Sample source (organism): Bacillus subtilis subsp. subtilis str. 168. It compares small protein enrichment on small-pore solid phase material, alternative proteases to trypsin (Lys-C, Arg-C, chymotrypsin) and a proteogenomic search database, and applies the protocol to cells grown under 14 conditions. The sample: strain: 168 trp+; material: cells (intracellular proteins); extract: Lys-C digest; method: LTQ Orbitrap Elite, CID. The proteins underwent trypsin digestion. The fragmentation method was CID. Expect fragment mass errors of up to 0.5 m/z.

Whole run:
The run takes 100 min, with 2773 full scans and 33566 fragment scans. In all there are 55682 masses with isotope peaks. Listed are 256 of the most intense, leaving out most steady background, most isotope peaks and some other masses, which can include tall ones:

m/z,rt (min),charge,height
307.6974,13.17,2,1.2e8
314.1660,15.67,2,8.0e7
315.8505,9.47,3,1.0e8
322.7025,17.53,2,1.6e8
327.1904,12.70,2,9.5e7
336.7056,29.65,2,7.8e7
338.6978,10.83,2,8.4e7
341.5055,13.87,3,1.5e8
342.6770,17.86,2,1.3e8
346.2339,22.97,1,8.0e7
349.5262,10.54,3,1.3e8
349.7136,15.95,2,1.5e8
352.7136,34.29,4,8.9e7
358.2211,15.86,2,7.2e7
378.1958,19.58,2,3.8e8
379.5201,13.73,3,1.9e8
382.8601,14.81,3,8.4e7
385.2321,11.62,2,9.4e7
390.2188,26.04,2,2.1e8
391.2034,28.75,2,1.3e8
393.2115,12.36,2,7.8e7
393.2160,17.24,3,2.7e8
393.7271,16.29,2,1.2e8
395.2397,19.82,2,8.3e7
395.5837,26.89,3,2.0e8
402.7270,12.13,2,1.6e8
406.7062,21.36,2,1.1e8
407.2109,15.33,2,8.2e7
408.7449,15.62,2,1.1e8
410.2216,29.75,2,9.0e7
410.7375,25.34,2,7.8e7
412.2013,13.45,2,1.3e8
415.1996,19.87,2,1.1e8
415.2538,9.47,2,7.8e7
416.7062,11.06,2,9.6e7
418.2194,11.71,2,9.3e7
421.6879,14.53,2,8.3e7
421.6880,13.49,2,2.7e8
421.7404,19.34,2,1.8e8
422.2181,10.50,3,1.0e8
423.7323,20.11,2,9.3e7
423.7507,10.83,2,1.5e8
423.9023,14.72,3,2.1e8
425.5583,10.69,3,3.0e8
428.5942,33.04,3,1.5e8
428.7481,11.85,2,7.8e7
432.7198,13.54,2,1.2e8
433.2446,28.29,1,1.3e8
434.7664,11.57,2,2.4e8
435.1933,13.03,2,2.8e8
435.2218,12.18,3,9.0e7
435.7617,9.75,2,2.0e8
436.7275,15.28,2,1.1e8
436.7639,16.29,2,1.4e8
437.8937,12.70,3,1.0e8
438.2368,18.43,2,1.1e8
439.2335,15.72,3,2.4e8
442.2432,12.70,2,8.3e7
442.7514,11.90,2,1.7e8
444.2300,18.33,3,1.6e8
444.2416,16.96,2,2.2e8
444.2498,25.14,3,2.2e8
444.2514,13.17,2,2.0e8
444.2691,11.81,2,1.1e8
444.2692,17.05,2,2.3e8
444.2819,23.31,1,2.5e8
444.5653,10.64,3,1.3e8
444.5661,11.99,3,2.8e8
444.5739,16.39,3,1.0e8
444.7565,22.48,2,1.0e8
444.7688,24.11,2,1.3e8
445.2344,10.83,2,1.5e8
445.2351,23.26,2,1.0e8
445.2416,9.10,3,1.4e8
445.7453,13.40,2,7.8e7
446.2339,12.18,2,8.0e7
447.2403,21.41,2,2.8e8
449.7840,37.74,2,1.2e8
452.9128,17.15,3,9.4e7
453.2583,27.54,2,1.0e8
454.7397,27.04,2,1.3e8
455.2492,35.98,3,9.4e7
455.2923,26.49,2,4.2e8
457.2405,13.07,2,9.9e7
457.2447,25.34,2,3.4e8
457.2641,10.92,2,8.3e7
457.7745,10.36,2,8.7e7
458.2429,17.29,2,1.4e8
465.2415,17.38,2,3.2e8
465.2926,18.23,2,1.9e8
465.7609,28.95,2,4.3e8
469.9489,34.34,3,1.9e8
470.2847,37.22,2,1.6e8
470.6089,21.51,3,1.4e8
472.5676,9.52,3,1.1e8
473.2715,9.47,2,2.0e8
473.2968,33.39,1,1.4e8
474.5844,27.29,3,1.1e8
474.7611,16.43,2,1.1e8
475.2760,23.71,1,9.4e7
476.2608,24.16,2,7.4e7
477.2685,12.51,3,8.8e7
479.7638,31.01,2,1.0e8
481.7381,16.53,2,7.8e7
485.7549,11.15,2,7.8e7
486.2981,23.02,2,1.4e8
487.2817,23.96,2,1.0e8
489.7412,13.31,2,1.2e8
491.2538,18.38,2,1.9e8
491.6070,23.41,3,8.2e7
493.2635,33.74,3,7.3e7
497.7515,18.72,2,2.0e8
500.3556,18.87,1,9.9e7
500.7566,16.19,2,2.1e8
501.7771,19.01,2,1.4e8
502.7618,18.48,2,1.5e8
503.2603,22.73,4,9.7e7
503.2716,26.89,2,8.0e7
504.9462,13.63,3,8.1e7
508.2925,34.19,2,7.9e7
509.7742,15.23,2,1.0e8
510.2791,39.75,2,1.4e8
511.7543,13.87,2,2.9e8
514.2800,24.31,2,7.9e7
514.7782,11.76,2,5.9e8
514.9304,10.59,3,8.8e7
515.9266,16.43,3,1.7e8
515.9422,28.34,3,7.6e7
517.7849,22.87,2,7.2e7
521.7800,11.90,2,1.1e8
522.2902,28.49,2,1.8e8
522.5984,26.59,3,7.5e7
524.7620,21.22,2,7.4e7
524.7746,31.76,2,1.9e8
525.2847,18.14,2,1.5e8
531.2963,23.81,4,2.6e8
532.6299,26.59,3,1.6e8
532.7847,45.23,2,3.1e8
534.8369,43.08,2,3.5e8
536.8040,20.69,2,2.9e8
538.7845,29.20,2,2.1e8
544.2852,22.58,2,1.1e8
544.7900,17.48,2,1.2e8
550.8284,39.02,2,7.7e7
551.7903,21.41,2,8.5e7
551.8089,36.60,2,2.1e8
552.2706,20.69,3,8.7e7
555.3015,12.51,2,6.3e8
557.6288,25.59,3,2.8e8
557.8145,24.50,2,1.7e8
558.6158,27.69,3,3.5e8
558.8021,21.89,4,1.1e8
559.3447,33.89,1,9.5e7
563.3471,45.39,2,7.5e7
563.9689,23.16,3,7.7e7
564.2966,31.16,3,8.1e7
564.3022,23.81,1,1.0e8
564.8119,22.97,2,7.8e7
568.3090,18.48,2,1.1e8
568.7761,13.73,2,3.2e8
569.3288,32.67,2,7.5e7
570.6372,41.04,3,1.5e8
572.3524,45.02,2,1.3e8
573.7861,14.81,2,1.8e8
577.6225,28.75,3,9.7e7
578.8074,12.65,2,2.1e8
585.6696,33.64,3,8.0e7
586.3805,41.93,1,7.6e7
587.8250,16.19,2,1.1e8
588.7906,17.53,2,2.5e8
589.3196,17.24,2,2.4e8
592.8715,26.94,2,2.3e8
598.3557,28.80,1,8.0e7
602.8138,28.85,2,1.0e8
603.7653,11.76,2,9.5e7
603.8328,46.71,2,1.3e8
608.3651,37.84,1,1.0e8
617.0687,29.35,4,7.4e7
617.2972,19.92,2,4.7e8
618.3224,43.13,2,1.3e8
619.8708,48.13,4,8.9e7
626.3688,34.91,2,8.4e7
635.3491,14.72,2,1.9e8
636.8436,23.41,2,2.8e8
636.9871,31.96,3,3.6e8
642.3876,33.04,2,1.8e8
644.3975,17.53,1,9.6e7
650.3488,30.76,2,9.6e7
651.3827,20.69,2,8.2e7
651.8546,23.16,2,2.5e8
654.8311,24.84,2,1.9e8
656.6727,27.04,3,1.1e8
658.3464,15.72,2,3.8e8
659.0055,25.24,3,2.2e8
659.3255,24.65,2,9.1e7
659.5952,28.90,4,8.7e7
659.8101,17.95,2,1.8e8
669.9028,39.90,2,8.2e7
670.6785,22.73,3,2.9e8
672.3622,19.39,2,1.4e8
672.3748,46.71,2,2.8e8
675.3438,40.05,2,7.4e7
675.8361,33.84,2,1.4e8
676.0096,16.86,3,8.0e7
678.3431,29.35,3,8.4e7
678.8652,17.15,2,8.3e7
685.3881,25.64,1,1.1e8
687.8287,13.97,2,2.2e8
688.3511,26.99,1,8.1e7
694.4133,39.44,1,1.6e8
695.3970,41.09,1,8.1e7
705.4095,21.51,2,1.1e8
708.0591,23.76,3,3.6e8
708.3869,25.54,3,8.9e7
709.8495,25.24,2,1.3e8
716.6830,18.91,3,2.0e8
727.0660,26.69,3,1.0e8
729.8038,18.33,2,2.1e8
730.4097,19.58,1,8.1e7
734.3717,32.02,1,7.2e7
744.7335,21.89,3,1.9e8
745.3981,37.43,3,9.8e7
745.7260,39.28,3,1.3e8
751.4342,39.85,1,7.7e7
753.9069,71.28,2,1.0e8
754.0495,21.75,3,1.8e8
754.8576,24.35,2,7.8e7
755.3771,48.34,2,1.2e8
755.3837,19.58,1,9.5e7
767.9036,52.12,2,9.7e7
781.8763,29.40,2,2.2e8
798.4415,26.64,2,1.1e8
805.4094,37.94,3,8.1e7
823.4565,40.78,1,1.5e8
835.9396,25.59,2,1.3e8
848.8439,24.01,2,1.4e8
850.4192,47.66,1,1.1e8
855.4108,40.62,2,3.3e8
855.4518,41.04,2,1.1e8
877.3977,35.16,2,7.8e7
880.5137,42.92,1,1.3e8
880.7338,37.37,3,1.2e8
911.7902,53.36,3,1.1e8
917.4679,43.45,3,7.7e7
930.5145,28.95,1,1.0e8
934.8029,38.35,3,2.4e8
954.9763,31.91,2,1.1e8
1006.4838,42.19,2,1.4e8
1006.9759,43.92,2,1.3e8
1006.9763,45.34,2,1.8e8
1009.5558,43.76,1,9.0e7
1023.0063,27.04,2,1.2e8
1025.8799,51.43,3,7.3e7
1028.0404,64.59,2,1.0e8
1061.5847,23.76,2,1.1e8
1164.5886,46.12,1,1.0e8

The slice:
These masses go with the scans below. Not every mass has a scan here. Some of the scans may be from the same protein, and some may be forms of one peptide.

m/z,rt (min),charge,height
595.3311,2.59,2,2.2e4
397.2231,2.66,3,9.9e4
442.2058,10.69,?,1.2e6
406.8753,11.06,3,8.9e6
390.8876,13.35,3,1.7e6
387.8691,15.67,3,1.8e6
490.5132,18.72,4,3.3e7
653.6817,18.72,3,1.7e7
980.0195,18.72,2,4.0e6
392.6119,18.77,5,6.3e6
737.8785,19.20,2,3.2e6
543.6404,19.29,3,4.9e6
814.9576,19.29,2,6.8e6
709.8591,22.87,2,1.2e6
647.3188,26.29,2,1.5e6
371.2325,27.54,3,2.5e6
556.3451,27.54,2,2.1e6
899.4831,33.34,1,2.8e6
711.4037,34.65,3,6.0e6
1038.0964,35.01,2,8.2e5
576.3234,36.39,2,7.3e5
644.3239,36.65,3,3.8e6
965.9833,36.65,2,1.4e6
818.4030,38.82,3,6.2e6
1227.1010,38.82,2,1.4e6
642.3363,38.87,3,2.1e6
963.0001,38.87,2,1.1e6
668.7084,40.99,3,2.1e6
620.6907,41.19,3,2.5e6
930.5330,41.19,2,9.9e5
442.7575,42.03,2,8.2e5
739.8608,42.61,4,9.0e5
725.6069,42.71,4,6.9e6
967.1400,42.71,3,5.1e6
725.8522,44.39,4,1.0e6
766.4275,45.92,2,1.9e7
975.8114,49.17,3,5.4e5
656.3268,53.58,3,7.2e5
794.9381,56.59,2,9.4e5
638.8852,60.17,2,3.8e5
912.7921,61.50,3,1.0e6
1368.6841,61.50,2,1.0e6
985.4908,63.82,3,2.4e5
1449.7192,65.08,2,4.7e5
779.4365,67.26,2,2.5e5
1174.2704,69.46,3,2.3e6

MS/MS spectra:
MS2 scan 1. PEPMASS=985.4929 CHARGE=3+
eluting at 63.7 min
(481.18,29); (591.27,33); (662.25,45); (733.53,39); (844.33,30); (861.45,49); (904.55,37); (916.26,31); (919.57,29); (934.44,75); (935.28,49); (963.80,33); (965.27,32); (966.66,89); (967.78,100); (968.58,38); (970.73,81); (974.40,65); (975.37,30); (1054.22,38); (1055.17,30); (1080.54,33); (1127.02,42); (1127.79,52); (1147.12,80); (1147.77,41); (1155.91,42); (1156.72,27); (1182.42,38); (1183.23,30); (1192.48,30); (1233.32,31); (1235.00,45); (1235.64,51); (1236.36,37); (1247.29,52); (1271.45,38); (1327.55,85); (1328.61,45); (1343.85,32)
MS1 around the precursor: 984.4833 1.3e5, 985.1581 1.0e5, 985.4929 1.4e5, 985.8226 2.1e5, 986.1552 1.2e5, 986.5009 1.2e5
Explained peaks: 591.27 y4, 662.25 y5, 733.53 y6, 861.45 y7, 974.40 y8, 934.44 b17^2, 1147.12 b21^2, 1182.42 b22^2, 1247.29 b23^2, 844.33 y7-NH3, 975.37 y8 M+1
Best hit: GYAVGQFNLNNLEFTQAILQAAEEE[Carbamidomethyl]K
Chance of being right: 15%
Could also be: GYAVGQFNLNNLEFTQAILQAAEE[Carbamidomethyl]EK [15%]; GYAVGQFNLNNLEFTQAILQAAE[Carbamidomethyl]EEK [5%]

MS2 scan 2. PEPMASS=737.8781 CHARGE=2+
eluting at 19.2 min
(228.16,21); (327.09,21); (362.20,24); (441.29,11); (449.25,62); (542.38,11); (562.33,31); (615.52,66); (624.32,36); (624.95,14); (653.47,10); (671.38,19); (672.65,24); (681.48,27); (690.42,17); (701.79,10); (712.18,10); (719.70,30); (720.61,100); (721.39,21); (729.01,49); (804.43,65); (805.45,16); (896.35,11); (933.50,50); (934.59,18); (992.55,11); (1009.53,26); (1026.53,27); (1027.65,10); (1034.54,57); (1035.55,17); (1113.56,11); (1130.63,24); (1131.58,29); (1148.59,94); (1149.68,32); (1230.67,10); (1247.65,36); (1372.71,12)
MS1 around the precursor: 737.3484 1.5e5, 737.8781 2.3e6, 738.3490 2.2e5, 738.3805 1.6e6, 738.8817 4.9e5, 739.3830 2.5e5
Explained peaks: no assignments
Best hit: unassigned

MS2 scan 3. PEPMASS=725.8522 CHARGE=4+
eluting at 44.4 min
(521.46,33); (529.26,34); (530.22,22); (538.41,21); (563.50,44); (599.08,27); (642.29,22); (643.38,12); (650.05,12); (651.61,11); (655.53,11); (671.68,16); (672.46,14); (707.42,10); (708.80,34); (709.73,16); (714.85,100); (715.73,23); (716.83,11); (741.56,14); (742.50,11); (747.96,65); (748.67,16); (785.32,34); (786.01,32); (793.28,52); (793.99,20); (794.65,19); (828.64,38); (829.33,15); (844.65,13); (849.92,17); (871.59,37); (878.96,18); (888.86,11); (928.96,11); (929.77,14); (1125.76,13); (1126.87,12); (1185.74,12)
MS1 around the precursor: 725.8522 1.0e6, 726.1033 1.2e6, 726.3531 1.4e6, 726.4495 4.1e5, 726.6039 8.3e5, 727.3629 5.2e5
Explained peaks: 1125.76 y11, 563.50 y11^2, 599.08 y12^2, 655.53 y13^2, 793.28 y15^2, 849.92 y16^2, 714.85 y20^3, 747.96 y21^3, 828.64 y23^3, 888.86 b15^2, 642.29 b5-H2O, 529.26 y15^3 or b4-H2O, 643.38 b5-H2O M+1
Best hit: EC[Carbamidomethyl]QELVER[Deamidated]TGIDC[Carbamidomethyl]LAPALGSVHGPYK
Chance of being right: 25%
Could also be: EC[Carbamidomethyl]Q[Deamidated]ELVERTGIDC[Carbamidomethyl]LAPALGSVHGPYK [15%]; EC[Carbamidomethyl]QELVERTGIDC[Carbamidomethyl]LAPALGSVHGPYK selected as M+1 [10%]

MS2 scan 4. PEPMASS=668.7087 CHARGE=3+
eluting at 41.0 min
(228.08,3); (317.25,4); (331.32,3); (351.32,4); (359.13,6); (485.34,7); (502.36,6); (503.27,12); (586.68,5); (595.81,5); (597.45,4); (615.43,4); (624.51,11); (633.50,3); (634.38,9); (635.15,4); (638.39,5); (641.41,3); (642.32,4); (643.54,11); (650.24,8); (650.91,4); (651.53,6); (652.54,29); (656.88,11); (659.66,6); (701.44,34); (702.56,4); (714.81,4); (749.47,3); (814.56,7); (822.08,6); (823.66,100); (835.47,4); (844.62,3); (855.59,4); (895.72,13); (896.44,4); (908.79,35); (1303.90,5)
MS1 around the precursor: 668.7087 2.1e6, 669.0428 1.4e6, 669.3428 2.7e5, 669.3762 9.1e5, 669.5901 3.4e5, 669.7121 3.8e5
Explained peaks: no assignments
Best hit: no reliable match

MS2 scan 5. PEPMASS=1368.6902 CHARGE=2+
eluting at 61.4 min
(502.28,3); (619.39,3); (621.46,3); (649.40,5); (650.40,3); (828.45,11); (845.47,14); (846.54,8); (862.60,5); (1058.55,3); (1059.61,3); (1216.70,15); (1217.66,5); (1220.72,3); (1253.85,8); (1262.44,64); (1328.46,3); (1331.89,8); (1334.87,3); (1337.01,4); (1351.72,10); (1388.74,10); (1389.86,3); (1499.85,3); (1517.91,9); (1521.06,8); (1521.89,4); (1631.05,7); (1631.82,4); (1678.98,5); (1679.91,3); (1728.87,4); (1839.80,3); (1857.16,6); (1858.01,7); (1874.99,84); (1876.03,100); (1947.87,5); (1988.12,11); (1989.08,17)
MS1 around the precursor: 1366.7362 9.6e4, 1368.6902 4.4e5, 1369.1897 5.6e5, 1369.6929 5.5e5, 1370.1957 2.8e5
Explained peaks: 1058.55 y10, 1216.70 y12, 1388.74 y14, 1517.91 y15, 1631.05 y16, 1874.99 y18, 1988.12 y19, 1262.44 y24^2, 862.60 b8, 1521.06 b14, 1678.98 b16, 1499.85 y15-H2O, 1857.16 y18-H2O, 619.39 b6-NH3, 845.47 b8-NH3, 1331.89 b12-NH3 or y13, 846.54 b8-NH3 M+1, 1217.66 y12 M+1, 1389.86 y14 M+1, 1521.89 b14 M+1, 1679.91 b16 M+1, 1876.03 y18 M+1
Best hit: NVPNNPIIPFIEGDGTGPDIWNAASK
Chance of being right: 90%

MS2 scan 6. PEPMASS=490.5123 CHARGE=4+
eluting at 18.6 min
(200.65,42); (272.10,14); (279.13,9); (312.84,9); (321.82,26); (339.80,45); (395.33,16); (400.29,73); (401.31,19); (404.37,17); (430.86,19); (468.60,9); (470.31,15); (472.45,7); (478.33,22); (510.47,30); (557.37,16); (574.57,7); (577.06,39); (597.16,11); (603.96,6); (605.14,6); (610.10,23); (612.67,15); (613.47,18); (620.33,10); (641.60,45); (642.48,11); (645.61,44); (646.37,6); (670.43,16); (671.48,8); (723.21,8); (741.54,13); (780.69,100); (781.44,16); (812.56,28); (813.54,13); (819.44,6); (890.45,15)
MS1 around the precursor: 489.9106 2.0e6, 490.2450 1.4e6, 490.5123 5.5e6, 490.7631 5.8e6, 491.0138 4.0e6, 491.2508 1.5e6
Explained peaks: 400.29 y3, 200.65 y3^2, 339.80 y5^2, 404.37 y6^2, 510.47 y8^2, 574.57 y9^2, 610.10 y10^2, 645.61 y11^2, 430.86 y11^3, 468.60 y12^3, 597.16 y15^3, 557.37 b5, 279.13 b5^2, 670.43 b6, 741.54 b7, 812.56 b8, 577.06 b11^2, 641.60 b12^2, 723.21 b13^2, 780.69 b14^2, 605.14 b16^3, 401.31 y3 M+1, 671.48 b6 M+1, 813.54 b8 M+1
Best hit: AVRETLAAKPDEYDPRK
Chance of being right: 99%

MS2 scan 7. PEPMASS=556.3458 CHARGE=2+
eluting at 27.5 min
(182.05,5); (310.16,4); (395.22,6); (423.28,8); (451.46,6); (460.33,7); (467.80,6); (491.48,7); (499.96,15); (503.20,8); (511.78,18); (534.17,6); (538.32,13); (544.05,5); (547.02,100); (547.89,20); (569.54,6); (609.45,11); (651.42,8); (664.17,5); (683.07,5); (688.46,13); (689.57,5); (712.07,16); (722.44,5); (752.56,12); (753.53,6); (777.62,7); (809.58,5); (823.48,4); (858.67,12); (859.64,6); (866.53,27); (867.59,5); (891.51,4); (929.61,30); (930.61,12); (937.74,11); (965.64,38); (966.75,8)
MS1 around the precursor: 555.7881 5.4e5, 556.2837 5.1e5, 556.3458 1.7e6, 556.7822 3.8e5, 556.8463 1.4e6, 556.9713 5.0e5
Explained peaks: 503.20 y5, 451.46 y8^2, 499.96 y9^2, 609.45 b5, 722.44 b6, 809.58 b7, 866.53 b8, 965.64 b9, 547.02 p-H2O^2, 867.59 b8 M+1, 966.75 b9 M+1
Best hit: IPRIELSGVK
Chance of being right: 99%

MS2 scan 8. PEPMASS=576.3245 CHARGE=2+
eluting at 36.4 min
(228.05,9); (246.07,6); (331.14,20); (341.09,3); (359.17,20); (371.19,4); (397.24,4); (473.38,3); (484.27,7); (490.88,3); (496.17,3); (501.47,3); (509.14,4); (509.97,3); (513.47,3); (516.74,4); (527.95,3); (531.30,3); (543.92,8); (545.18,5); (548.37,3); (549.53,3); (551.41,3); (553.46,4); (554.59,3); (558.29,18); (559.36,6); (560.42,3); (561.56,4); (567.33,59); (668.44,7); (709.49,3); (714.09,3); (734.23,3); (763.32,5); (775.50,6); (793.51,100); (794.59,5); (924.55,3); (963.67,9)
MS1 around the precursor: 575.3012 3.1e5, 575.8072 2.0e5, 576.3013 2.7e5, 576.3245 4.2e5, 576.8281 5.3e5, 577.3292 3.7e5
Explained peaks: 371.19 y4, 484.27 y5, 793.51 y8, 397.24 y8^2, 963.67 y10, 246.07 b3, 359.17 b4, 668.44 b7, 775.50 y8-H2O, 228.05 b3-H2O, 551.41 b6-H2O, 331.14 a4, 567.33 p-H2O^2, 794.59 y8 M+1
Best hit: STGLPLVLHGGT
Chance of being right: 99%

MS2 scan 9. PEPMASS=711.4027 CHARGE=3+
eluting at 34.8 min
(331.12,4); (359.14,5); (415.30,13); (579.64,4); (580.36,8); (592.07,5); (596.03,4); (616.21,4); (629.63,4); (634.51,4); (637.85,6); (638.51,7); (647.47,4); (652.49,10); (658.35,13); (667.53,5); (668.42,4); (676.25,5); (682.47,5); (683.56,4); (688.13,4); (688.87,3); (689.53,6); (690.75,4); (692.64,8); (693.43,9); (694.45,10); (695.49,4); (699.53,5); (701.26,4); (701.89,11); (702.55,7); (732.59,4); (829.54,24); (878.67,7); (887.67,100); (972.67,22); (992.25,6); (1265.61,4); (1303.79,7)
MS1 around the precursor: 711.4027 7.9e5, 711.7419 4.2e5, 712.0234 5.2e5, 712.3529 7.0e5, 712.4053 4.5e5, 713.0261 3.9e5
Explained peaks: 732.59 y6, 829.54 y7, 415.30 y7^2, 579.64 y11^2, 887.67 y17^2, 972.67 y19^2, 359.14 b4, 596.03 b13^2, 1303.79 b14, 652.49 b14^2, 701.26 b15^2, 667.53 y13-H2O^2, 878.67 y17-H2O^2
Best hit: STGLPLVLHGGTGIPTAD[Carbamidomethyl]IKK
Chance of being right: 30%
Could also be: STGLPLVLHGGTGIPTADIK[Carbamidomethyl]K [10%]

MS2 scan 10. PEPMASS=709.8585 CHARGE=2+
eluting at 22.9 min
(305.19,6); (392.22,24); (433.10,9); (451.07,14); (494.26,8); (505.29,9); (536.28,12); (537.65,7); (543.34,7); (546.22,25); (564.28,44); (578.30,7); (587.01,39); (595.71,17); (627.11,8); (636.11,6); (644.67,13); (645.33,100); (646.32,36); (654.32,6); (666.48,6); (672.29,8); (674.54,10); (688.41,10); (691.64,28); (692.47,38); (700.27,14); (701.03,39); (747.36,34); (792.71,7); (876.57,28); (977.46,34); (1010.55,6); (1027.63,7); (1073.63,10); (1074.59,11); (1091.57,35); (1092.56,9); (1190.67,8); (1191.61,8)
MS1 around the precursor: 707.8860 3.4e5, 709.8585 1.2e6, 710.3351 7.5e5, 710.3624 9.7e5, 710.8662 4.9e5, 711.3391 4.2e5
Explained peaks: 305.19 y3, 392.22 y4, 505.29 y5, 747.36 y7, 876.57 y8, 977.46 y9, 1091.57 y10, 546.22 y10^2, 1190.67 y11, 595.71 y11^2, 543.34 b5, 672.29 b6, 1027.63 b9, 1074.59 y10-NH3, 587.01 y11-H2O^2, 654.32 b6-H2O, 1010.55 b9-NH3, 701.03 p-H2O^2, 1092.56 y10 M+1
Best hit: IN[Deamidated]VNTENQISSAK
Chance of being right: 95%

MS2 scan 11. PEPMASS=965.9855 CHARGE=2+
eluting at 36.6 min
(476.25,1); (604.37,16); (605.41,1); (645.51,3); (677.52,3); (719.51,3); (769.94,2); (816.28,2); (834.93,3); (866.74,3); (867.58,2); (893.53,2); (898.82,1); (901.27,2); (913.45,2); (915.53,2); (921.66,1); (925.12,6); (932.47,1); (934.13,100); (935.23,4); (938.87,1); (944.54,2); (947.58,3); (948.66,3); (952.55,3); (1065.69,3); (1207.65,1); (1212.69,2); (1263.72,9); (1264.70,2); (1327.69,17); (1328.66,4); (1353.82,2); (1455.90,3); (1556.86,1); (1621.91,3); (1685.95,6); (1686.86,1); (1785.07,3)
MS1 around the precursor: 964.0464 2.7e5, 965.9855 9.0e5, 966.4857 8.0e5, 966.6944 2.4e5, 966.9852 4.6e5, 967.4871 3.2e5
Explained peaks: 604.37 y6, 719.51 y7, 1353.82 y12, 677.52 y12^2, 952.55 b8, 1065.69 b9, 1212.69 b10, 1327.69 b11, 1455.90 b13, 1556.86 b14, 1685.95 b15, 1785.07 b16, 605.41 y6 M+1, 1328.66 b11 M+1, 1686.86 b15 M+1
Best hit: VVTYDFARLM[Oxidation]DGATEVK
Chance of being right: 99%

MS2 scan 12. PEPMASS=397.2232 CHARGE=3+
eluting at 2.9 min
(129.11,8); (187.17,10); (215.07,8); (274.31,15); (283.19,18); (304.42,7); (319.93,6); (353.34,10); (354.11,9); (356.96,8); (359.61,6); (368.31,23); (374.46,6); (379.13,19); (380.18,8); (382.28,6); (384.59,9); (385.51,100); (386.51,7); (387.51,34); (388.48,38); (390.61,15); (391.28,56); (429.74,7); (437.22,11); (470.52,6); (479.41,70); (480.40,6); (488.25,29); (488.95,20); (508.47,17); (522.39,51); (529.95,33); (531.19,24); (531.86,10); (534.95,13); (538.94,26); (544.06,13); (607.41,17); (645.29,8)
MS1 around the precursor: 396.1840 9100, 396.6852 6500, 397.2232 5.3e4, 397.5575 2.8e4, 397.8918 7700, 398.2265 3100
Explained peaks: 488.25 y9^2, 538.94 y10^2, 215.07 b2, 470.52 b4, 607.41 b5, 304.42 b5^2, 368.31 b6^2, 522.39 b10^2, 129.11 y1-H2O, 529.95 y10-H2O^2, 187.17 a2, 391.28 p-H2O^3
Best hit: LTVRHQGGGHK
Chance of being right: 99%

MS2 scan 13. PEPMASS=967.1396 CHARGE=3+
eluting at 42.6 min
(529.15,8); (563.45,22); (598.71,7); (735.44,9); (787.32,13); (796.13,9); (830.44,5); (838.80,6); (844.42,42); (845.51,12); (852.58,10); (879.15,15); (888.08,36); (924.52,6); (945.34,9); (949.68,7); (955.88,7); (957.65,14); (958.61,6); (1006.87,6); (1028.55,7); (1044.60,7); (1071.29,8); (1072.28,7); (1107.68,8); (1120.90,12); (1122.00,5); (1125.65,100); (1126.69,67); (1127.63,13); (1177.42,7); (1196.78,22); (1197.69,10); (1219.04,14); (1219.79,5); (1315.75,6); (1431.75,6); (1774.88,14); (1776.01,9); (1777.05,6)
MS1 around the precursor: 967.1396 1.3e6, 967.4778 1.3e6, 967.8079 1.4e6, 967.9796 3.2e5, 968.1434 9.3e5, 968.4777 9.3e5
Explained peaks: 787.32 y7, 844.42 y8, 957.65 y9, 1125.65 y11, 563.45 y11^2, 1196.78 y12, 598.71 y12^2, 735.44 y14^2, 1006.87 y19^2, 1071.29 y20^2, 1120.90 y21^2, 1177.42 y22^2, 924.52 y25^3, 1044.60 b8, 1315.75 b11, 796.13 b13^2, 852.58 b14^2, 1774.88 b15, 888.08 b15^2, 1219.04 b22^2, 1107.68 y11-H2O, 879.15 b15-H2O^2, 529.15 b4-H2O or y15^3, 845.51 y8 M+1, 958.61 y9 M+1, 1126.69 y11 M+1, 1197.69 y12 M+1, 1776.01 b15 M+1
Best hit: EC[Carbamidomethyl]QELVERTGIDC[Carbamidomethyl]LAPALGSVHGPYK
Chance of being right: 99%

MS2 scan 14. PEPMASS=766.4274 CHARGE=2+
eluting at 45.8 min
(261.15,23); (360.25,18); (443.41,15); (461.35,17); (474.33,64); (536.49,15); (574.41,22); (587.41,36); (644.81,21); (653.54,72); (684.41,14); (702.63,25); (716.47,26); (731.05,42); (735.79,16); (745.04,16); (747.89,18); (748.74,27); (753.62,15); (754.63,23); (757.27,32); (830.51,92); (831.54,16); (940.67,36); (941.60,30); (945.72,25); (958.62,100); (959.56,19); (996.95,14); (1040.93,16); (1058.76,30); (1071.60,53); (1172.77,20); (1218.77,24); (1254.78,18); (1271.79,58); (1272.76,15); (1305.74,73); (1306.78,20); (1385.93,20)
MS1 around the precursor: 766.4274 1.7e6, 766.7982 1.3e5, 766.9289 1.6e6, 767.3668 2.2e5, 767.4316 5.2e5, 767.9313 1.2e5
Explained peaks: 261.15 y2, 360.25 y3, 474.33 y4, 587.41 y5, 716.47 y6, 830.51 y7, 958.62 y8, 1071.60 y9, 536.49 y9^2, 1218.77 y10, 1305.74 y11, 653.54 y11^2, 461.35 b4, 574.41 b5, 702.63 b6, 945.72 b8, 1058.76 b9, 1172.77 b10, 1271.79 b11, 1385.93 b12, 443.41 b4-H2O, 684.41 b6-H2O, 1254.78 b11-NH3, 757.27 p-H2O^2, 831.54 y7 M+1, 959.56 y8 M+1, 1272.76 b11 M+1, 1306.78 y11 M+1
Best hit: LISFLQNELNVNK
Chance of being right: 99%

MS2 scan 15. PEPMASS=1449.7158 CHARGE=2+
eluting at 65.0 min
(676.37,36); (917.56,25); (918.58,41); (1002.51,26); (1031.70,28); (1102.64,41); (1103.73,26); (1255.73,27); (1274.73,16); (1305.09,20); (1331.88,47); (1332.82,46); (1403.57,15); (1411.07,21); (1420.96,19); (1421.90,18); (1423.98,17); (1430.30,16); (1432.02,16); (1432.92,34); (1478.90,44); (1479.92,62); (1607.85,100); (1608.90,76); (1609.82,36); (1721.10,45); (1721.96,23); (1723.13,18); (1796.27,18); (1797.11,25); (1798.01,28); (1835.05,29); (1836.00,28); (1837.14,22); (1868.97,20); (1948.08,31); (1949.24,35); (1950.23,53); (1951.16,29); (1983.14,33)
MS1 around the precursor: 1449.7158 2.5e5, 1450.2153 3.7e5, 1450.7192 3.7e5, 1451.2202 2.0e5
Explained peaks: 676.37 y6, 918.58 y8, 1031.70 y9, 1102.64 y10, 1331.88 y12, 1478.90 y13, 1607.85 y14, 1721.10 y15, 1835.05 y16, 1420.96 b13, 1797.11 b16, 1274.73 b12-NH3, 1103.73 y10 M+1, 1332.82 y12 M+1, 1421.90 b13 M+1, 1608.90 y14 M+1, 1721.96 y15 M+1, 1798.01 b16 M+1, 1836.00 y16 M+1
Best hit: GYAVGQFNLNNLEFTQAILQ[Deamidated]AAEEEK
Chance of being right: 85%

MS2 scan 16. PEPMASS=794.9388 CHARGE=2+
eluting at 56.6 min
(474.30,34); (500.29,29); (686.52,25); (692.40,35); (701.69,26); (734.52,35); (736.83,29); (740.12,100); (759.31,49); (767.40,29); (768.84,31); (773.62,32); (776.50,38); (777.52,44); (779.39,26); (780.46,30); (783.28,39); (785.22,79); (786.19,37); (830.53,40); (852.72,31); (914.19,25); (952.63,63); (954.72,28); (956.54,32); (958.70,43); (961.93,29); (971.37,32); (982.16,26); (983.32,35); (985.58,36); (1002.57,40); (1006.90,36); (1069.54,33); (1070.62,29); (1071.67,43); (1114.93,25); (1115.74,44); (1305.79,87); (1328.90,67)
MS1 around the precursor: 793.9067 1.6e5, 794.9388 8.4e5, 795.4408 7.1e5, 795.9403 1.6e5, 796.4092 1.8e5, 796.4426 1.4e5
Compared with scan 14, this peptide measures about 57.02 Da heavier. Shared peaks include that scan's y4, y7, y8, y9 and y11. Moved by the same mass: scan 14's b8 to 1002.57, b9 to 1115.74, b11 to 1328.90.
Explained peaks: 474.30 y4, 830.53 y7, 958.70 y8, 1071.67 y9, 1305.79 y11, 1002.57 b8, 1115.74 b9, 1328.90 b11, 500.29 b4-H2O
Best hit: [Carbamidomethyl]-LISFLQNELNVNK
Chance of being right: 70%

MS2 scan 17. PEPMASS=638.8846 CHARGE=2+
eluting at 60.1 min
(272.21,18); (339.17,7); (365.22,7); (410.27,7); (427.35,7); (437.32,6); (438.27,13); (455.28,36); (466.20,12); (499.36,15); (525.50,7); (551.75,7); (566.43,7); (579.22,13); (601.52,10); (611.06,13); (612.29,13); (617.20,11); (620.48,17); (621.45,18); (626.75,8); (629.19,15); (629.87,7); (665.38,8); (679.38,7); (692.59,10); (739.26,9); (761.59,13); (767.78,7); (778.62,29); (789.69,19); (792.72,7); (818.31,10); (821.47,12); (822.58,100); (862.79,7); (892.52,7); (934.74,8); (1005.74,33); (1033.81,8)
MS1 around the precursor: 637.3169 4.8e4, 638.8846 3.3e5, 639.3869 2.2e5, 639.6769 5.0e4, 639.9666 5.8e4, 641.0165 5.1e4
Explained peaks: 272.21 y3, 499.36 y5, 612.29 y6, 822.58 y8, 455.28 b5, 665.38 b7, 778.62 b8, 892.52 b9, 1005.74 b10, 437.32 b5-H2O, 438.27 b5-NH3, 761.59 b8-NH3, 427.35 a5, 629.87 p-H2O^2
Best hit: VGNALPLINIPVG
Chance of being right: 90%

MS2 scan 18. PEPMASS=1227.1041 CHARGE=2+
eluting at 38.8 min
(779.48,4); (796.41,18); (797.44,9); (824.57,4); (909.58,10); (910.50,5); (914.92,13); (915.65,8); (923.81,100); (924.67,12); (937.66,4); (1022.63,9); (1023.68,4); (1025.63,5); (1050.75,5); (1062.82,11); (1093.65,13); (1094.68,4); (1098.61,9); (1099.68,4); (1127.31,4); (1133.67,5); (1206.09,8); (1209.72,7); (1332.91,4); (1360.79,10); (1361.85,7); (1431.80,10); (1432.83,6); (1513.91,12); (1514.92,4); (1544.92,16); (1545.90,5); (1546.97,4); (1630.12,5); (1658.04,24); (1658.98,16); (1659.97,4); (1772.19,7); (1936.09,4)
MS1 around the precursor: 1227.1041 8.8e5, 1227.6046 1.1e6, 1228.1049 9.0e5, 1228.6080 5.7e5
Explained peaks: 796.41 y7, 909.58 y8, 1022.63 y9, 1093.65 y10, 923.81 y17^2, 1062.82 y19^2, 1127.31 y20^2, 1133.67 b10, 1360.79 b12, 1431.80 b13, 1544.92 b14, 1658.04 b15, 1772.19 b16, 779.48 y7-NH3, 797.44 y7 M+1, 910.50 y8 M+1, 1023.68 y9 M+1, 1094.68 y10 M+1, 1361.85 b12 M+1, 1432.83 b13 M+1, 1545.90 b14 M+1, 1658.98 b15 M+1
Best hit: TVEYDPNRSANIALINYADGEK
Chance of being right: 90%

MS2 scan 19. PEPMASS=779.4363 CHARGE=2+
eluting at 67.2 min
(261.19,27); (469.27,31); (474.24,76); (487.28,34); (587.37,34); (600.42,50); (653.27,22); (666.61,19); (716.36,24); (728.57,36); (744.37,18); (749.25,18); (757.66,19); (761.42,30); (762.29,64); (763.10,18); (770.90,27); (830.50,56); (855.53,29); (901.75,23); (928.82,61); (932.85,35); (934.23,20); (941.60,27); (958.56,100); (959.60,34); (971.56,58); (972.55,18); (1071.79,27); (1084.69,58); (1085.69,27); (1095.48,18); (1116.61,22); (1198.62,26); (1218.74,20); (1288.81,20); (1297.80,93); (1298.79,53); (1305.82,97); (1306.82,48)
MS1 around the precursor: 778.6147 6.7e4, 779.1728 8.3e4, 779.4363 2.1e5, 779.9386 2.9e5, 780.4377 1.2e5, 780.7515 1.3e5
Relative to scan 14, this peptide measures about 26.02 Da heavier. Recurring here: scan 14's y5, y6, y7, y8, y9, y10, y11 and y11^2. Moved by the same mass: that scan's b4 to 487.28, b5 to 600.42, b6 to 728.57, b8 to 971.56, b9 to 1084.69.
Explained peaks: 261.19 y2, 474.24 y4, 587.37 y5, 716.36 y6, 830.50 y7, 958.56 y8, 1071.79 y9, 1218.74 y10, 1305.82 y11, 653.27 y11^2, 487.28 b4, 600.42 b5, 728.57 b6, 971.56 b8, 1084.69 b9, 1198.62 b10, 1297.80 b11, 941.60 y8-NH3, 469.27 b4-H2O, 959.60 y8 M+1, 972.55 b8 M+1, 1085.69 b9 M+1, 1298.79 b11 M+1, 1306.82 y11 M+1
Best hit: [Delta:H(2)C(2)]-LISFLQNELNVNK
Chance of being right: 90%

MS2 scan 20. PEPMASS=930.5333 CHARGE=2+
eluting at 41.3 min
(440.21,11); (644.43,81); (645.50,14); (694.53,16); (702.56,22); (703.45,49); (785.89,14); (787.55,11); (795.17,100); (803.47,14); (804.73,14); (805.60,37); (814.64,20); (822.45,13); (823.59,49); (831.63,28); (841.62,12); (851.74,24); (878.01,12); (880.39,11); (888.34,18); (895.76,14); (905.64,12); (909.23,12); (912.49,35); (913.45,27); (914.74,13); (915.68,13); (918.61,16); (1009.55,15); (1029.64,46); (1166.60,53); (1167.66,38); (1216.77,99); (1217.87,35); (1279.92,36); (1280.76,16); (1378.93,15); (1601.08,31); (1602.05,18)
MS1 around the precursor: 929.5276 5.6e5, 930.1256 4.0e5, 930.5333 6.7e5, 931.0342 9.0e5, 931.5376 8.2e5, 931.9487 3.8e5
Explained peaks: 644.43 y6, 814.64 y8, 915.68 y9, 1029.64 y11, 1166.60 y12, 1279.92 y13, 1378.93 y14, 795.17 y16^2, 851.74 y17^2, 880.39 y18^2, 694.53 b7, 831.63 b8, 1216.77 b13, 1601.08 b17, 803.47 a8, 645.50 y6 M+1, 1167.66 y12 M+1, 1217.87 b13 M+1, 1280.76 y13 M+1, 1602.05 b17 M+1
Best hit: TGLPLVLHGGTGIPTADIK
Chance of being right: 99%

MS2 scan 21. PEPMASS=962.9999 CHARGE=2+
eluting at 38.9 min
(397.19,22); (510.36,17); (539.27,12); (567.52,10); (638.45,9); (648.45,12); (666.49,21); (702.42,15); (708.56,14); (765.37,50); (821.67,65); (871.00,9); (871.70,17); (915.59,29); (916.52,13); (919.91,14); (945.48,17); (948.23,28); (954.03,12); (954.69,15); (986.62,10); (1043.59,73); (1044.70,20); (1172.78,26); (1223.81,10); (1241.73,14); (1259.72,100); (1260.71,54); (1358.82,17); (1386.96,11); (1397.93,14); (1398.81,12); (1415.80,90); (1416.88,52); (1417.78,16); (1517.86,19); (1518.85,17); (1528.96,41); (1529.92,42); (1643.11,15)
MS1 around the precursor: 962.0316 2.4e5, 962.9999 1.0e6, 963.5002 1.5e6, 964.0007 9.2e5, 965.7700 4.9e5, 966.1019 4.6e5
Explained peaks: 539.27 y5, 702.42 y6, 915.59 y8, 986.62 y9, 1043.59 y10, 1172.78 y11, 1259.72 y12, 1358.82 y13, 1415.80 y14, 708.56 y14^2, 1528.96 y15, 765.37 y15^2, 821.67 y16^2, 871.00 y17^2, 919.91 y18^2, 397.19 b4, 510.36 b5, 567.52 b6, 666.49 b7, 1223.81 b13, 1386.96 b14, 1517.86 b15, 1241.73 y12-H2O, 648.45 b7-H2O, 638.45 a7, 954.03 p-H2O^2, 916.52 y8 M+1, 1044.70 y10 M+1, 1260.71 y12 M+1, 1416.88 y14 M+1, 1518.85 b15 M+1, 1529.92 y15 M+1
Best hit: SPVILGVSEGAGRYMGGFK
Chance of being right: 99%

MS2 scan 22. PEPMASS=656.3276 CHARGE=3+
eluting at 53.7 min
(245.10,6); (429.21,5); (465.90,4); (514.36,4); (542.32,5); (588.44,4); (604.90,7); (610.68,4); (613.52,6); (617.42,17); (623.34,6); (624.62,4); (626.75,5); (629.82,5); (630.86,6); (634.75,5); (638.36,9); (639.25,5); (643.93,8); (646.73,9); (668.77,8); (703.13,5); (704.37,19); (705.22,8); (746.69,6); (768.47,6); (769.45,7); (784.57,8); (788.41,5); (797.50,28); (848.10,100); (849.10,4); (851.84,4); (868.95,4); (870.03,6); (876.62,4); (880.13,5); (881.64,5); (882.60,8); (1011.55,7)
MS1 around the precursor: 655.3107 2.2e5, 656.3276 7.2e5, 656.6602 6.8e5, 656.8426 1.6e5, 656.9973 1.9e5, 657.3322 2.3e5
Explained peaks: 465.90 y8^2, 604.90 y10^2, 668.77 y11^2, 704.37 y12^2, 797.50 y13^2, 848.10 y14^2, 882.60 b14^2, 542.32 b4-H2O, 245.10 a2
Best hit: [Delta:H(2)C(2)]-VFTWAQYDRIAEEQGK
Chance of being right: 35%

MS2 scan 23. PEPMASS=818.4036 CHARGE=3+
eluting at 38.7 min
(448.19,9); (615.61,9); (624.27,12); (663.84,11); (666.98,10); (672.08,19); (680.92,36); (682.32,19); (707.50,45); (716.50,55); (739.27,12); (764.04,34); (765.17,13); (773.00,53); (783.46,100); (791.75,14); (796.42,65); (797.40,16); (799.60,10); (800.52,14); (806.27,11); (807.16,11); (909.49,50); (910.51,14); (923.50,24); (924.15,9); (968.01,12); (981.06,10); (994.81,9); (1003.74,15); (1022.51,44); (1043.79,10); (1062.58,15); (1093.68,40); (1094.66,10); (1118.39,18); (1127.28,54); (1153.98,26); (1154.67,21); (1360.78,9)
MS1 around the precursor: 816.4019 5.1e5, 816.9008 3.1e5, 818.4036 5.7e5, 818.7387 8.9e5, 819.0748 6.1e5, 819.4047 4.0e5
The same neutral mass as scan 18, in a different charge state and at about the same time. Shared peaks include that scan's b12, y7, y8, y9, y10, y17^2 and y20^2.
Explained peaks: 448.19 y4, 682.32 y6, 796.42 y7, 909.49 y8, 1022.51 y9, 1093.68 y10, 923.50 y17^2, 981.06 y18^2, 1127.28 y20^2, 624.27 b11^2, 1360.78 b12, 680.92 b12^2, 716.50 b13^2, 773.00 b14^2, 968.01 b17^2, 1003.74 b18^2, 1153.98 b21^2, 672.08 b12-H2O^2, 707.50 b13-H2O^2, 764.04 b14-H2O^2, 1062.58 b9 or y19^2, 797.40 y7 M+1, 910.51 y8 M+1, 1094.66 y10 M+1
Best hit: TVEYDPNRSANIALINYADGEK
Chance of being right: 99%

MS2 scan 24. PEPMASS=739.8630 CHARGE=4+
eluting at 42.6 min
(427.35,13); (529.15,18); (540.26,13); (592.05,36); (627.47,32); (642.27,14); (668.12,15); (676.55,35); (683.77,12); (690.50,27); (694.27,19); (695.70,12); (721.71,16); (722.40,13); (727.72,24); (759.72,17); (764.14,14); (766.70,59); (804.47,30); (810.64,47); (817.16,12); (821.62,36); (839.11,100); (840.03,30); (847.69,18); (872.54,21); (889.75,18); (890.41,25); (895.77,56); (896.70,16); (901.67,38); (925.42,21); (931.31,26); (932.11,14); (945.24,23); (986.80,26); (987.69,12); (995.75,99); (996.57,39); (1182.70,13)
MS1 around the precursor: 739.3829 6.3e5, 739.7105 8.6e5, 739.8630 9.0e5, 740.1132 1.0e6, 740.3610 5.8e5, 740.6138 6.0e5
Explained peaks: 901.67 y8, 1182.70 y11, 592.05 y11^2, 627.47 y12^2, 683.77 y13^2, 764.14 y14^2, 821.62 y15^2, 690.50 y19^3, 766.70 y21^3, 804.47 y22^3, 529.15 b4-H2O, 642.27 b5-H2O
Best hit: EC[Carbamidomethyl]QELVERTGIDC[Carbamidomethyl]LAPALGSVH[Carbamidomethyl]GPYK
Chance of being right: 35%

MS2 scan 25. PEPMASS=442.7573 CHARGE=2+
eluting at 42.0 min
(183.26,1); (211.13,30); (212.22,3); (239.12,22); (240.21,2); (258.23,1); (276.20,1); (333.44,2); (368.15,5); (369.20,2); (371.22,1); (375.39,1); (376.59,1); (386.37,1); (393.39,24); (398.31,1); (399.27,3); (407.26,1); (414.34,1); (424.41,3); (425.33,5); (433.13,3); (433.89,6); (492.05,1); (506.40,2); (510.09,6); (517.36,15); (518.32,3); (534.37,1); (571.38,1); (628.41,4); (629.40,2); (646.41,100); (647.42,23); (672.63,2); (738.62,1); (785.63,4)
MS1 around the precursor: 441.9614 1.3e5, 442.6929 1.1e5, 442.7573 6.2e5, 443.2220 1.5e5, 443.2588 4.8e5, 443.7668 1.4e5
Explained peaks: no assignments
Best hit: no reliable match

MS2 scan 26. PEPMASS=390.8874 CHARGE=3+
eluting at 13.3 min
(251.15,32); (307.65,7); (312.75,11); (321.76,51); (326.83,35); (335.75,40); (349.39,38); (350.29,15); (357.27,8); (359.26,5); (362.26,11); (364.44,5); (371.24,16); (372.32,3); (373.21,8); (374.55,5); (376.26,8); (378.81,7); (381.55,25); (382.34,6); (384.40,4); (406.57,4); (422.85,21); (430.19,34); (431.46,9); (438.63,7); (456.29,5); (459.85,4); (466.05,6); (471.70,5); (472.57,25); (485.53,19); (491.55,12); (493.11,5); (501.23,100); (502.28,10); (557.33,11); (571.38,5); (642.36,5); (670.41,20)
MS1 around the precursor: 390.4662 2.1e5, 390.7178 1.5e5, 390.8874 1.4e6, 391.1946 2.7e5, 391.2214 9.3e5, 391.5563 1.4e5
Compared with scan 6, the neutral mass is about 788.38 Da lighter. Shared peaks include scan 6's b5 and b6. Moved by the same mass, divided by the ion's charge: scan 6's y11^2 to 251.15 (y5^2 here).
Explained peaks: 359.26 y3, 430.19 y4, 501.23 y5, 251.15 y5^2, 307.65 y6^2, 422.85 y8^2, 456.29 b4, 557.33 b5, 670.41 b6, 335.75 b6^2, 371.24 b7^2, 326.83 b6-H2O^2, 362.26 b7-H2O^2, 502.28 y5 M+1
Best hit: AVRETLAAKPD
Chance of being right: 99%

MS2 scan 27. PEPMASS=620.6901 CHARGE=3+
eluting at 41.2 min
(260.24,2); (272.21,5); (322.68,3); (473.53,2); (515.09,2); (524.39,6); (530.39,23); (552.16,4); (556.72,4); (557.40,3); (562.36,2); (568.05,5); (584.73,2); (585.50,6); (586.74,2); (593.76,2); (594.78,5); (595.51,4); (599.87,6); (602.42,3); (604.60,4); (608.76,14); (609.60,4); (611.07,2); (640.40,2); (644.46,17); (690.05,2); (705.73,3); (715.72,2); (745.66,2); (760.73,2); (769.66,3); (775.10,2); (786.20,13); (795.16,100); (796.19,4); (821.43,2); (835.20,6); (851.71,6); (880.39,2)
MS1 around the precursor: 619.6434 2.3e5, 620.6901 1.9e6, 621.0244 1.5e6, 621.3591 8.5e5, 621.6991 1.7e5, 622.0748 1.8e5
The same neutral mass as scan 20, at another charge and at about the same time. Recurring here: scan 20's y6, y16^2 and y17^2.
Explained peaks: 644.46 y6, 690.05 y14^2, 795.16 y16^2, 851.71 y17^2, 272.21 b3, 608.76 b13^2, 786.20 y16-H2O^2, 530.39 y16^3 or y5-NH3
Best hit: TGLPLVLHGGTGIPTADIK
Chance of being right: 99%

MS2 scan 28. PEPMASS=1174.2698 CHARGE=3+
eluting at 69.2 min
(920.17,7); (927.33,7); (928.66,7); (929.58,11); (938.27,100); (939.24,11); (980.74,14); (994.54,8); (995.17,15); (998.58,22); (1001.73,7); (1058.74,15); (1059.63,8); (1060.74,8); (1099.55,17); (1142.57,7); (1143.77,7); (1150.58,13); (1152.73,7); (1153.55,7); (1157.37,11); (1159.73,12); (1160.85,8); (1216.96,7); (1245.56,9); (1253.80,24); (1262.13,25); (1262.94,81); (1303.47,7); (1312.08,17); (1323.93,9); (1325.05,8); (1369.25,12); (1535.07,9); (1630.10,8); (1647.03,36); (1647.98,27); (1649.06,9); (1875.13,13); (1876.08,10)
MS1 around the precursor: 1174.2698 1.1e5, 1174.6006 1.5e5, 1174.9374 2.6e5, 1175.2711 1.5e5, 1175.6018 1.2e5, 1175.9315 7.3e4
Explained peaks: 1001.73 y9, 1058.74 y10, 1159.73 y11, 1216.96 y12, 1875.13 y18, 938.27 y18^2, 994.54 y19^2, 1099.55 y21^2, 1262.13 y24^2, 1312.08 y25^2, 998.58 b10, 1323.93 b13, 1647.03 b16, 1142.57 y11-NH3, 980.74 b10-H2O, 1630.10 b16-NH3, 1059.63 y10 M+1, 1160.85 y11 M+1, 1325.05 b13 M+1, 1647.98 b16 M+1, 1876.08 y18 M+1
Best hit: ITVSN[Deamidated]GVLNVPNNPIIPFIEGDGTGPDIWNAASK
Chance of being right: 35%
Could also be: ITVSNGVLN[Deamidated]VPNNPIIPFIEGDGTGPDIWNAASK [30%]; ITVSNGVLNVPNN[Deamidated]PIIPFIEGDGTGPDIWNAASK [5%]

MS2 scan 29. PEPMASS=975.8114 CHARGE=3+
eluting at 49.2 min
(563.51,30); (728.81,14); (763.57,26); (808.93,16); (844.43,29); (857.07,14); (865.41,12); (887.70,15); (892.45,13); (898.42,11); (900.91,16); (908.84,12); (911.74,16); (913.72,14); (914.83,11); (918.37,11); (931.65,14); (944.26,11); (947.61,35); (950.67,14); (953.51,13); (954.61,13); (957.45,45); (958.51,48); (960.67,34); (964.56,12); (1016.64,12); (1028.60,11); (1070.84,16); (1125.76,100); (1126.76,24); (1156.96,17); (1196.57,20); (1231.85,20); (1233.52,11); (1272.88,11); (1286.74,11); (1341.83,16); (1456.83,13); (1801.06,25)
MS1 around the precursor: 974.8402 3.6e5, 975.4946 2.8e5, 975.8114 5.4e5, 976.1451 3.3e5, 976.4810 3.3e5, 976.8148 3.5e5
Explained peaks: 844.43 y8, 957.45 y9, 1028.60 y10, 1125.76 y11, 563.51 y11^2, 1196.57 y12, 1341.83 b11, 1456.83 b12, 808.93 b13^2, 1801.06 b15, 900.91 b15^2, 1231.85 b22^2, 1126.76 y11 M+1
Best hit: [Delta:H(2)C(2)]-EC[Carbamidomethyl]QELVERTGIDC[Carbamidomethyl]LAPALGSVHGPYK
Chance of being right: 25%

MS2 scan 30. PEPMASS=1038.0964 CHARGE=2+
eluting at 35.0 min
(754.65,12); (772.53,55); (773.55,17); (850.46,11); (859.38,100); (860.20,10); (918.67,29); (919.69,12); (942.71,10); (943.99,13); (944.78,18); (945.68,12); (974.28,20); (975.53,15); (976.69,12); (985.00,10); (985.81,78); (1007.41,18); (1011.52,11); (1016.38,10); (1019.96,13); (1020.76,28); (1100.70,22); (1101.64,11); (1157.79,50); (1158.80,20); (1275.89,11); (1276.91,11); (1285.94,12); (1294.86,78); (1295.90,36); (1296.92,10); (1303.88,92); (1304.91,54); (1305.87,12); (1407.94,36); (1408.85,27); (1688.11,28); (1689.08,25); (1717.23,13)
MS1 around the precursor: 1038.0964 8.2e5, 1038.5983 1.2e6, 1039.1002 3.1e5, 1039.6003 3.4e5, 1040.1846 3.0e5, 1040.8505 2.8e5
Against scan 8, the neutral mass is about 923.54 Da heavier. Shifted by that mass, divided by the ion's charge: scan 8's y4 to 1294.86 (y13 here), y5 to 1407.94 (y14 here), y8 to 1717.23 (y17 here), y8^2 to 859.38 (y17^2 here).
Explained peaks: 772.53 y7, 942.71 y9, 1100.70 y11, 1157.79 y12, 1294.86 y13, 1407.94 y14, 1717.23 y17, 859.38 y17^2, 918.67 b9, 1303.88 b14, 1688.11 b18, 1276.91 y13-H2O, 985.81 y20-H2O^2, 1285.94 b14-H2O, 1275.89 a14, 773.55 y7 M+1, 919.69 b9 M+1, 1101.64 y11 M+1, 1158.80 y12 M+1, 1295.90 y13 M+1, 1304.91 b14 M+1, 1408.85 y14 M+1, 1689.08 b18 M+1
Best hit: STGLPLVLHGGTGIPTADIKK
Chance of being right: 90%

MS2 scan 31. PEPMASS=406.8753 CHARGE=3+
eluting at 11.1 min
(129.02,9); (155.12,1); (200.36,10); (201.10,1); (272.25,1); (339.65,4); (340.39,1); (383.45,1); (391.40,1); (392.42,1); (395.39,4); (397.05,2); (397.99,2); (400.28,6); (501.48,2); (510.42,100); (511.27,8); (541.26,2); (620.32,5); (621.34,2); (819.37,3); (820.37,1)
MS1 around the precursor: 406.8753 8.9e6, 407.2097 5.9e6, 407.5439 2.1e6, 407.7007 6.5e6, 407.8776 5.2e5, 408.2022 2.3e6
Against scan 6, this peptide measures about 740.42 Da lighter. The peaks in common include that scan's y3, y5^2 and y8^2.
Explained peaks: 400.28 y3, 339.65 y5^2, 510.42 y8^2, 200.36 b2, 541.26 b5, 819.37 b7, 129.02 y1-H2O, 820.37 b7 M+1
Best hit: AKPDEYDPRK
Chance of being right: 75%

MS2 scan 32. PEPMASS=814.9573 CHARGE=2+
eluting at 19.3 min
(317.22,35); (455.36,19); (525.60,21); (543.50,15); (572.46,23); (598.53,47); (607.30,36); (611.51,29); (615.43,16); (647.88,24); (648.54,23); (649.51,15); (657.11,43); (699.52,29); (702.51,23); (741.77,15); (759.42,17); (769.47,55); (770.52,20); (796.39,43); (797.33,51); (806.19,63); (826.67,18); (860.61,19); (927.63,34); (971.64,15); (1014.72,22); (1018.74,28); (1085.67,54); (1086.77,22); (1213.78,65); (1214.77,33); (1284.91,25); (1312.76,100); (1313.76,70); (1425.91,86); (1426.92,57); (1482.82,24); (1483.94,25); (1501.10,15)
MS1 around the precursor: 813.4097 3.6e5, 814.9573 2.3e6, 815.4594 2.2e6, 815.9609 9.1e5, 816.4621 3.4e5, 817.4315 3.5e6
Explained peaks: 317.22 y3, 615.43 y6, 702.51 y7, 860.61 y9, 1018.74 y11, 455.36 b5, 611.51 b6, 769.47 b8, 826.67 b9, 927.63 b10, 1014.72 b11, 1085.67 b12, 543.50 b12^2, 1213.78 b13, 1312.76 b14, 657.11 b14^2, 1425.91 b15, 1482.82 b16, 806.19 p-H2O^2, 770.52 b8 M+1, 1086.77 b12 M+1, 1214.77 b13 M+1, 1313.76 b14 M+1, 1426.92 b15 M+1, 1483.94 b16 M+1
Best hit: GGQLVRSAGTSAQVLGK
Chance of being right: 99%

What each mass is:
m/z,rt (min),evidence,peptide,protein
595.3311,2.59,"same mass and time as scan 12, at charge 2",LTVRHQGGGHK,rplB
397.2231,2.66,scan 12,LTVRHQGGGHK,rplB
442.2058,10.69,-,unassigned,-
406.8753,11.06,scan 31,AKPDEYDPRK (uncertain),"fbaA, if the peptide is right"
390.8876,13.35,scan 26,AVRETLAAKPD,fbaA
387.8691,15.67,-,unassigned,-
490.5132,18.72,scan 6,AVRETLAAKPDEYDPRK,fbaA
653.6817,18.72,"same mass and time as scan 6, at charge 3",AVRETLAAKPDEYDPRK,fbaA
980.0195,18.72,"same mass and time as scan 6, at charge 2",AVRETLAAKPDEYDPRK,fbaA
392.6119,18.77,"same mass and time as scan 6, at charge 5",AVRETLAAKPDEYDPRK,fbaA
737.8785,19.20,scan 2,unassigned,-
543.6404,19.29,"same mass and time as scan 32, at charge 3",GGQLVRSAGTSAQVLGK,rplB
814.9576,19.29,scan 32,GGQLVRSAGTSAQVLGK,rplB
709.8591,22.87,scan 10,IN[Deamidated]VNTENQISSAK,fbaA
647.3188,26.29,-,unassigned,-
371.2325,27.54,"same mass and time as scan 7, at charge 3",IPRIELSGVK,acpK
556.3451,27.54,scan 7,IPRIELSGVK,acpK
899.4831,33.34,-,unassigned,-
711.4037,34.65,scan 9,STGLPLVLHGGTGIPTAD[Carbamidomethyl]IKK (only a guess),"fbaA, if the peptide is right"
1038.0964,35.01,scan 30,STGLPLVLHGGTGIPTADIKK,fbaA
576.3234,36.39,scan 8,STGLPLVLHGGT,fbaA
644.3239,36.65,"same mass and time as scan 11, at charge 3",VVTYDFARLM[Oxidation]DGATEVK,icd
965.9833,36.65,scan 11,VVTYDFARLM[Oxidation]DGATEVK,icd
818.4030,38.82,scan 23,TVEYDPNRSANIALINYADGEK,rplB
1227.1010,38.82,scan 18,TVEYDPNRSANIALINYADGEK,rplB
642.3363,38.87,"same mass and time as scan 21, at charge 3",SPVILGVSEGAGRYMGGFK,fbaA
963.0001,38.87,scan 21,SPVILGVSEGAGRYMGGFK,fbaA
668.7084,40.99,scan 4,unassigned,-
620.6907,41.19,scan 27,TGLPLVLHGGTGIPTADIK,fbaA
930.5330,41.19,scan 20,TGLPLVLHGGTGIPTADIK,fbaA
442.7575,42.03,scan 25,unassigned,-
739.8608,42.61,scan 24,EC[Carbamidomethyl]QELVERTGIDC[Carbamidomethyl]LAPALGSVH[Carbamidomethyl]GPYK (only a guess),"fbaA, if the peptide is right"
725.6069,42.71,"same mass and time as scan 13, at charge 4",EC[Carbamidomethyl]QELVERTGIDC[Carbamidomethyl]LAPALGSVHGPYK,fbaA
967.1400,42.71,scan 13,EC[Carbamidomethyl]QELVERTGIDC[Carbamidomethyl]LAPALGSVHGPYK,fbaA
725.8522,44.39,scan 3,EC[Carbamidomethyl]QELVER[Deamidated]TGIDC[Carbamidomethyl]LAPALGSVHGPYK (only a guess),"fbaA, if the peptide is right"
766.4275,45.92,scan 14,LISFLQNELNVNK,icd
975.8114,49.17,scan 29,[Delta:H(2)C(2)]-EC[Carbamidomethyl]QELVERTGIDC[Carbamidomethyl]LAPALGSVHGPYK (only a guess),"fbaA, if the peptide is right"
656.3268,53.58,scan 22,[Delta:H(2)C(2)]-VFTWAQYDRIAEEQGK (only a guess),"icd, if the peptide is right"
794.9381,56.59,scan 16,[Carbamidomethyl]-LISFLQNELNVNK (uncertain),"icd, if the peptide is right"
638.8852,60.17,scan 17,VGNALPLINIPVG,rplB
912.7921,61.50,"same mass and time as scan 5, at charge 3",NVPNNPIIPFIEGDGTGPDIWNAASK,icd
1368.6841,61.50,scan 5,NVPNNPIIPFIEGDGTGPDIWNAASK,icd
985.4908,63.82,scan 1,GYAVGQFNLNNLEFTQAILQAAEEE[Carbamidomethyl]K (only a guess),"fbaA, if the peptide is right"
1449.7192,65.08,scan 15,GYAVGQFNLNNLEFTQAILQ[Deamidated]AAEEEK,fbaA
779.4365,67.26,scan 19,[Delta:H(2)C(2)]-LISFLQNELNVNK,icd
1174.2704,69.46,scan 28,ITVSN[Deamidated]GVLNVPNNPIIPFIEGDGTGPDIWNAASK (only a guess),"icd, if the peptide is right"

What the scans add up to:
- Scans 5, 11, 14 and 19: 3 peptides of Isocitrate dehydrogenase [NADP] (icd, P39126). These scans cover residues 15-40, 166-178 and 394-410 of its 423 residues. Scans 16, 22 and 28 may belong here too.
- Scans 6, 8, 10, 13, 15, 20, 21, 26, 27 and 30: 9 peptides of Probable fructose-bisphosphate aldolase (fbaA, P13243). These scans cover residues 17-61, 160-185, 201-221 and 230-259 of its 285 residues. Scans 1, 3, 9, 24, 29 and 31 may belong here too.
- Scans 12, 17, 18, 23 and 32: 4 peptides of Large ribosomal subunit protein uL2 (rplB, P42919). These scans cover residues 49-59, 80-101, 126-138 and 151-167 of its 277 residues.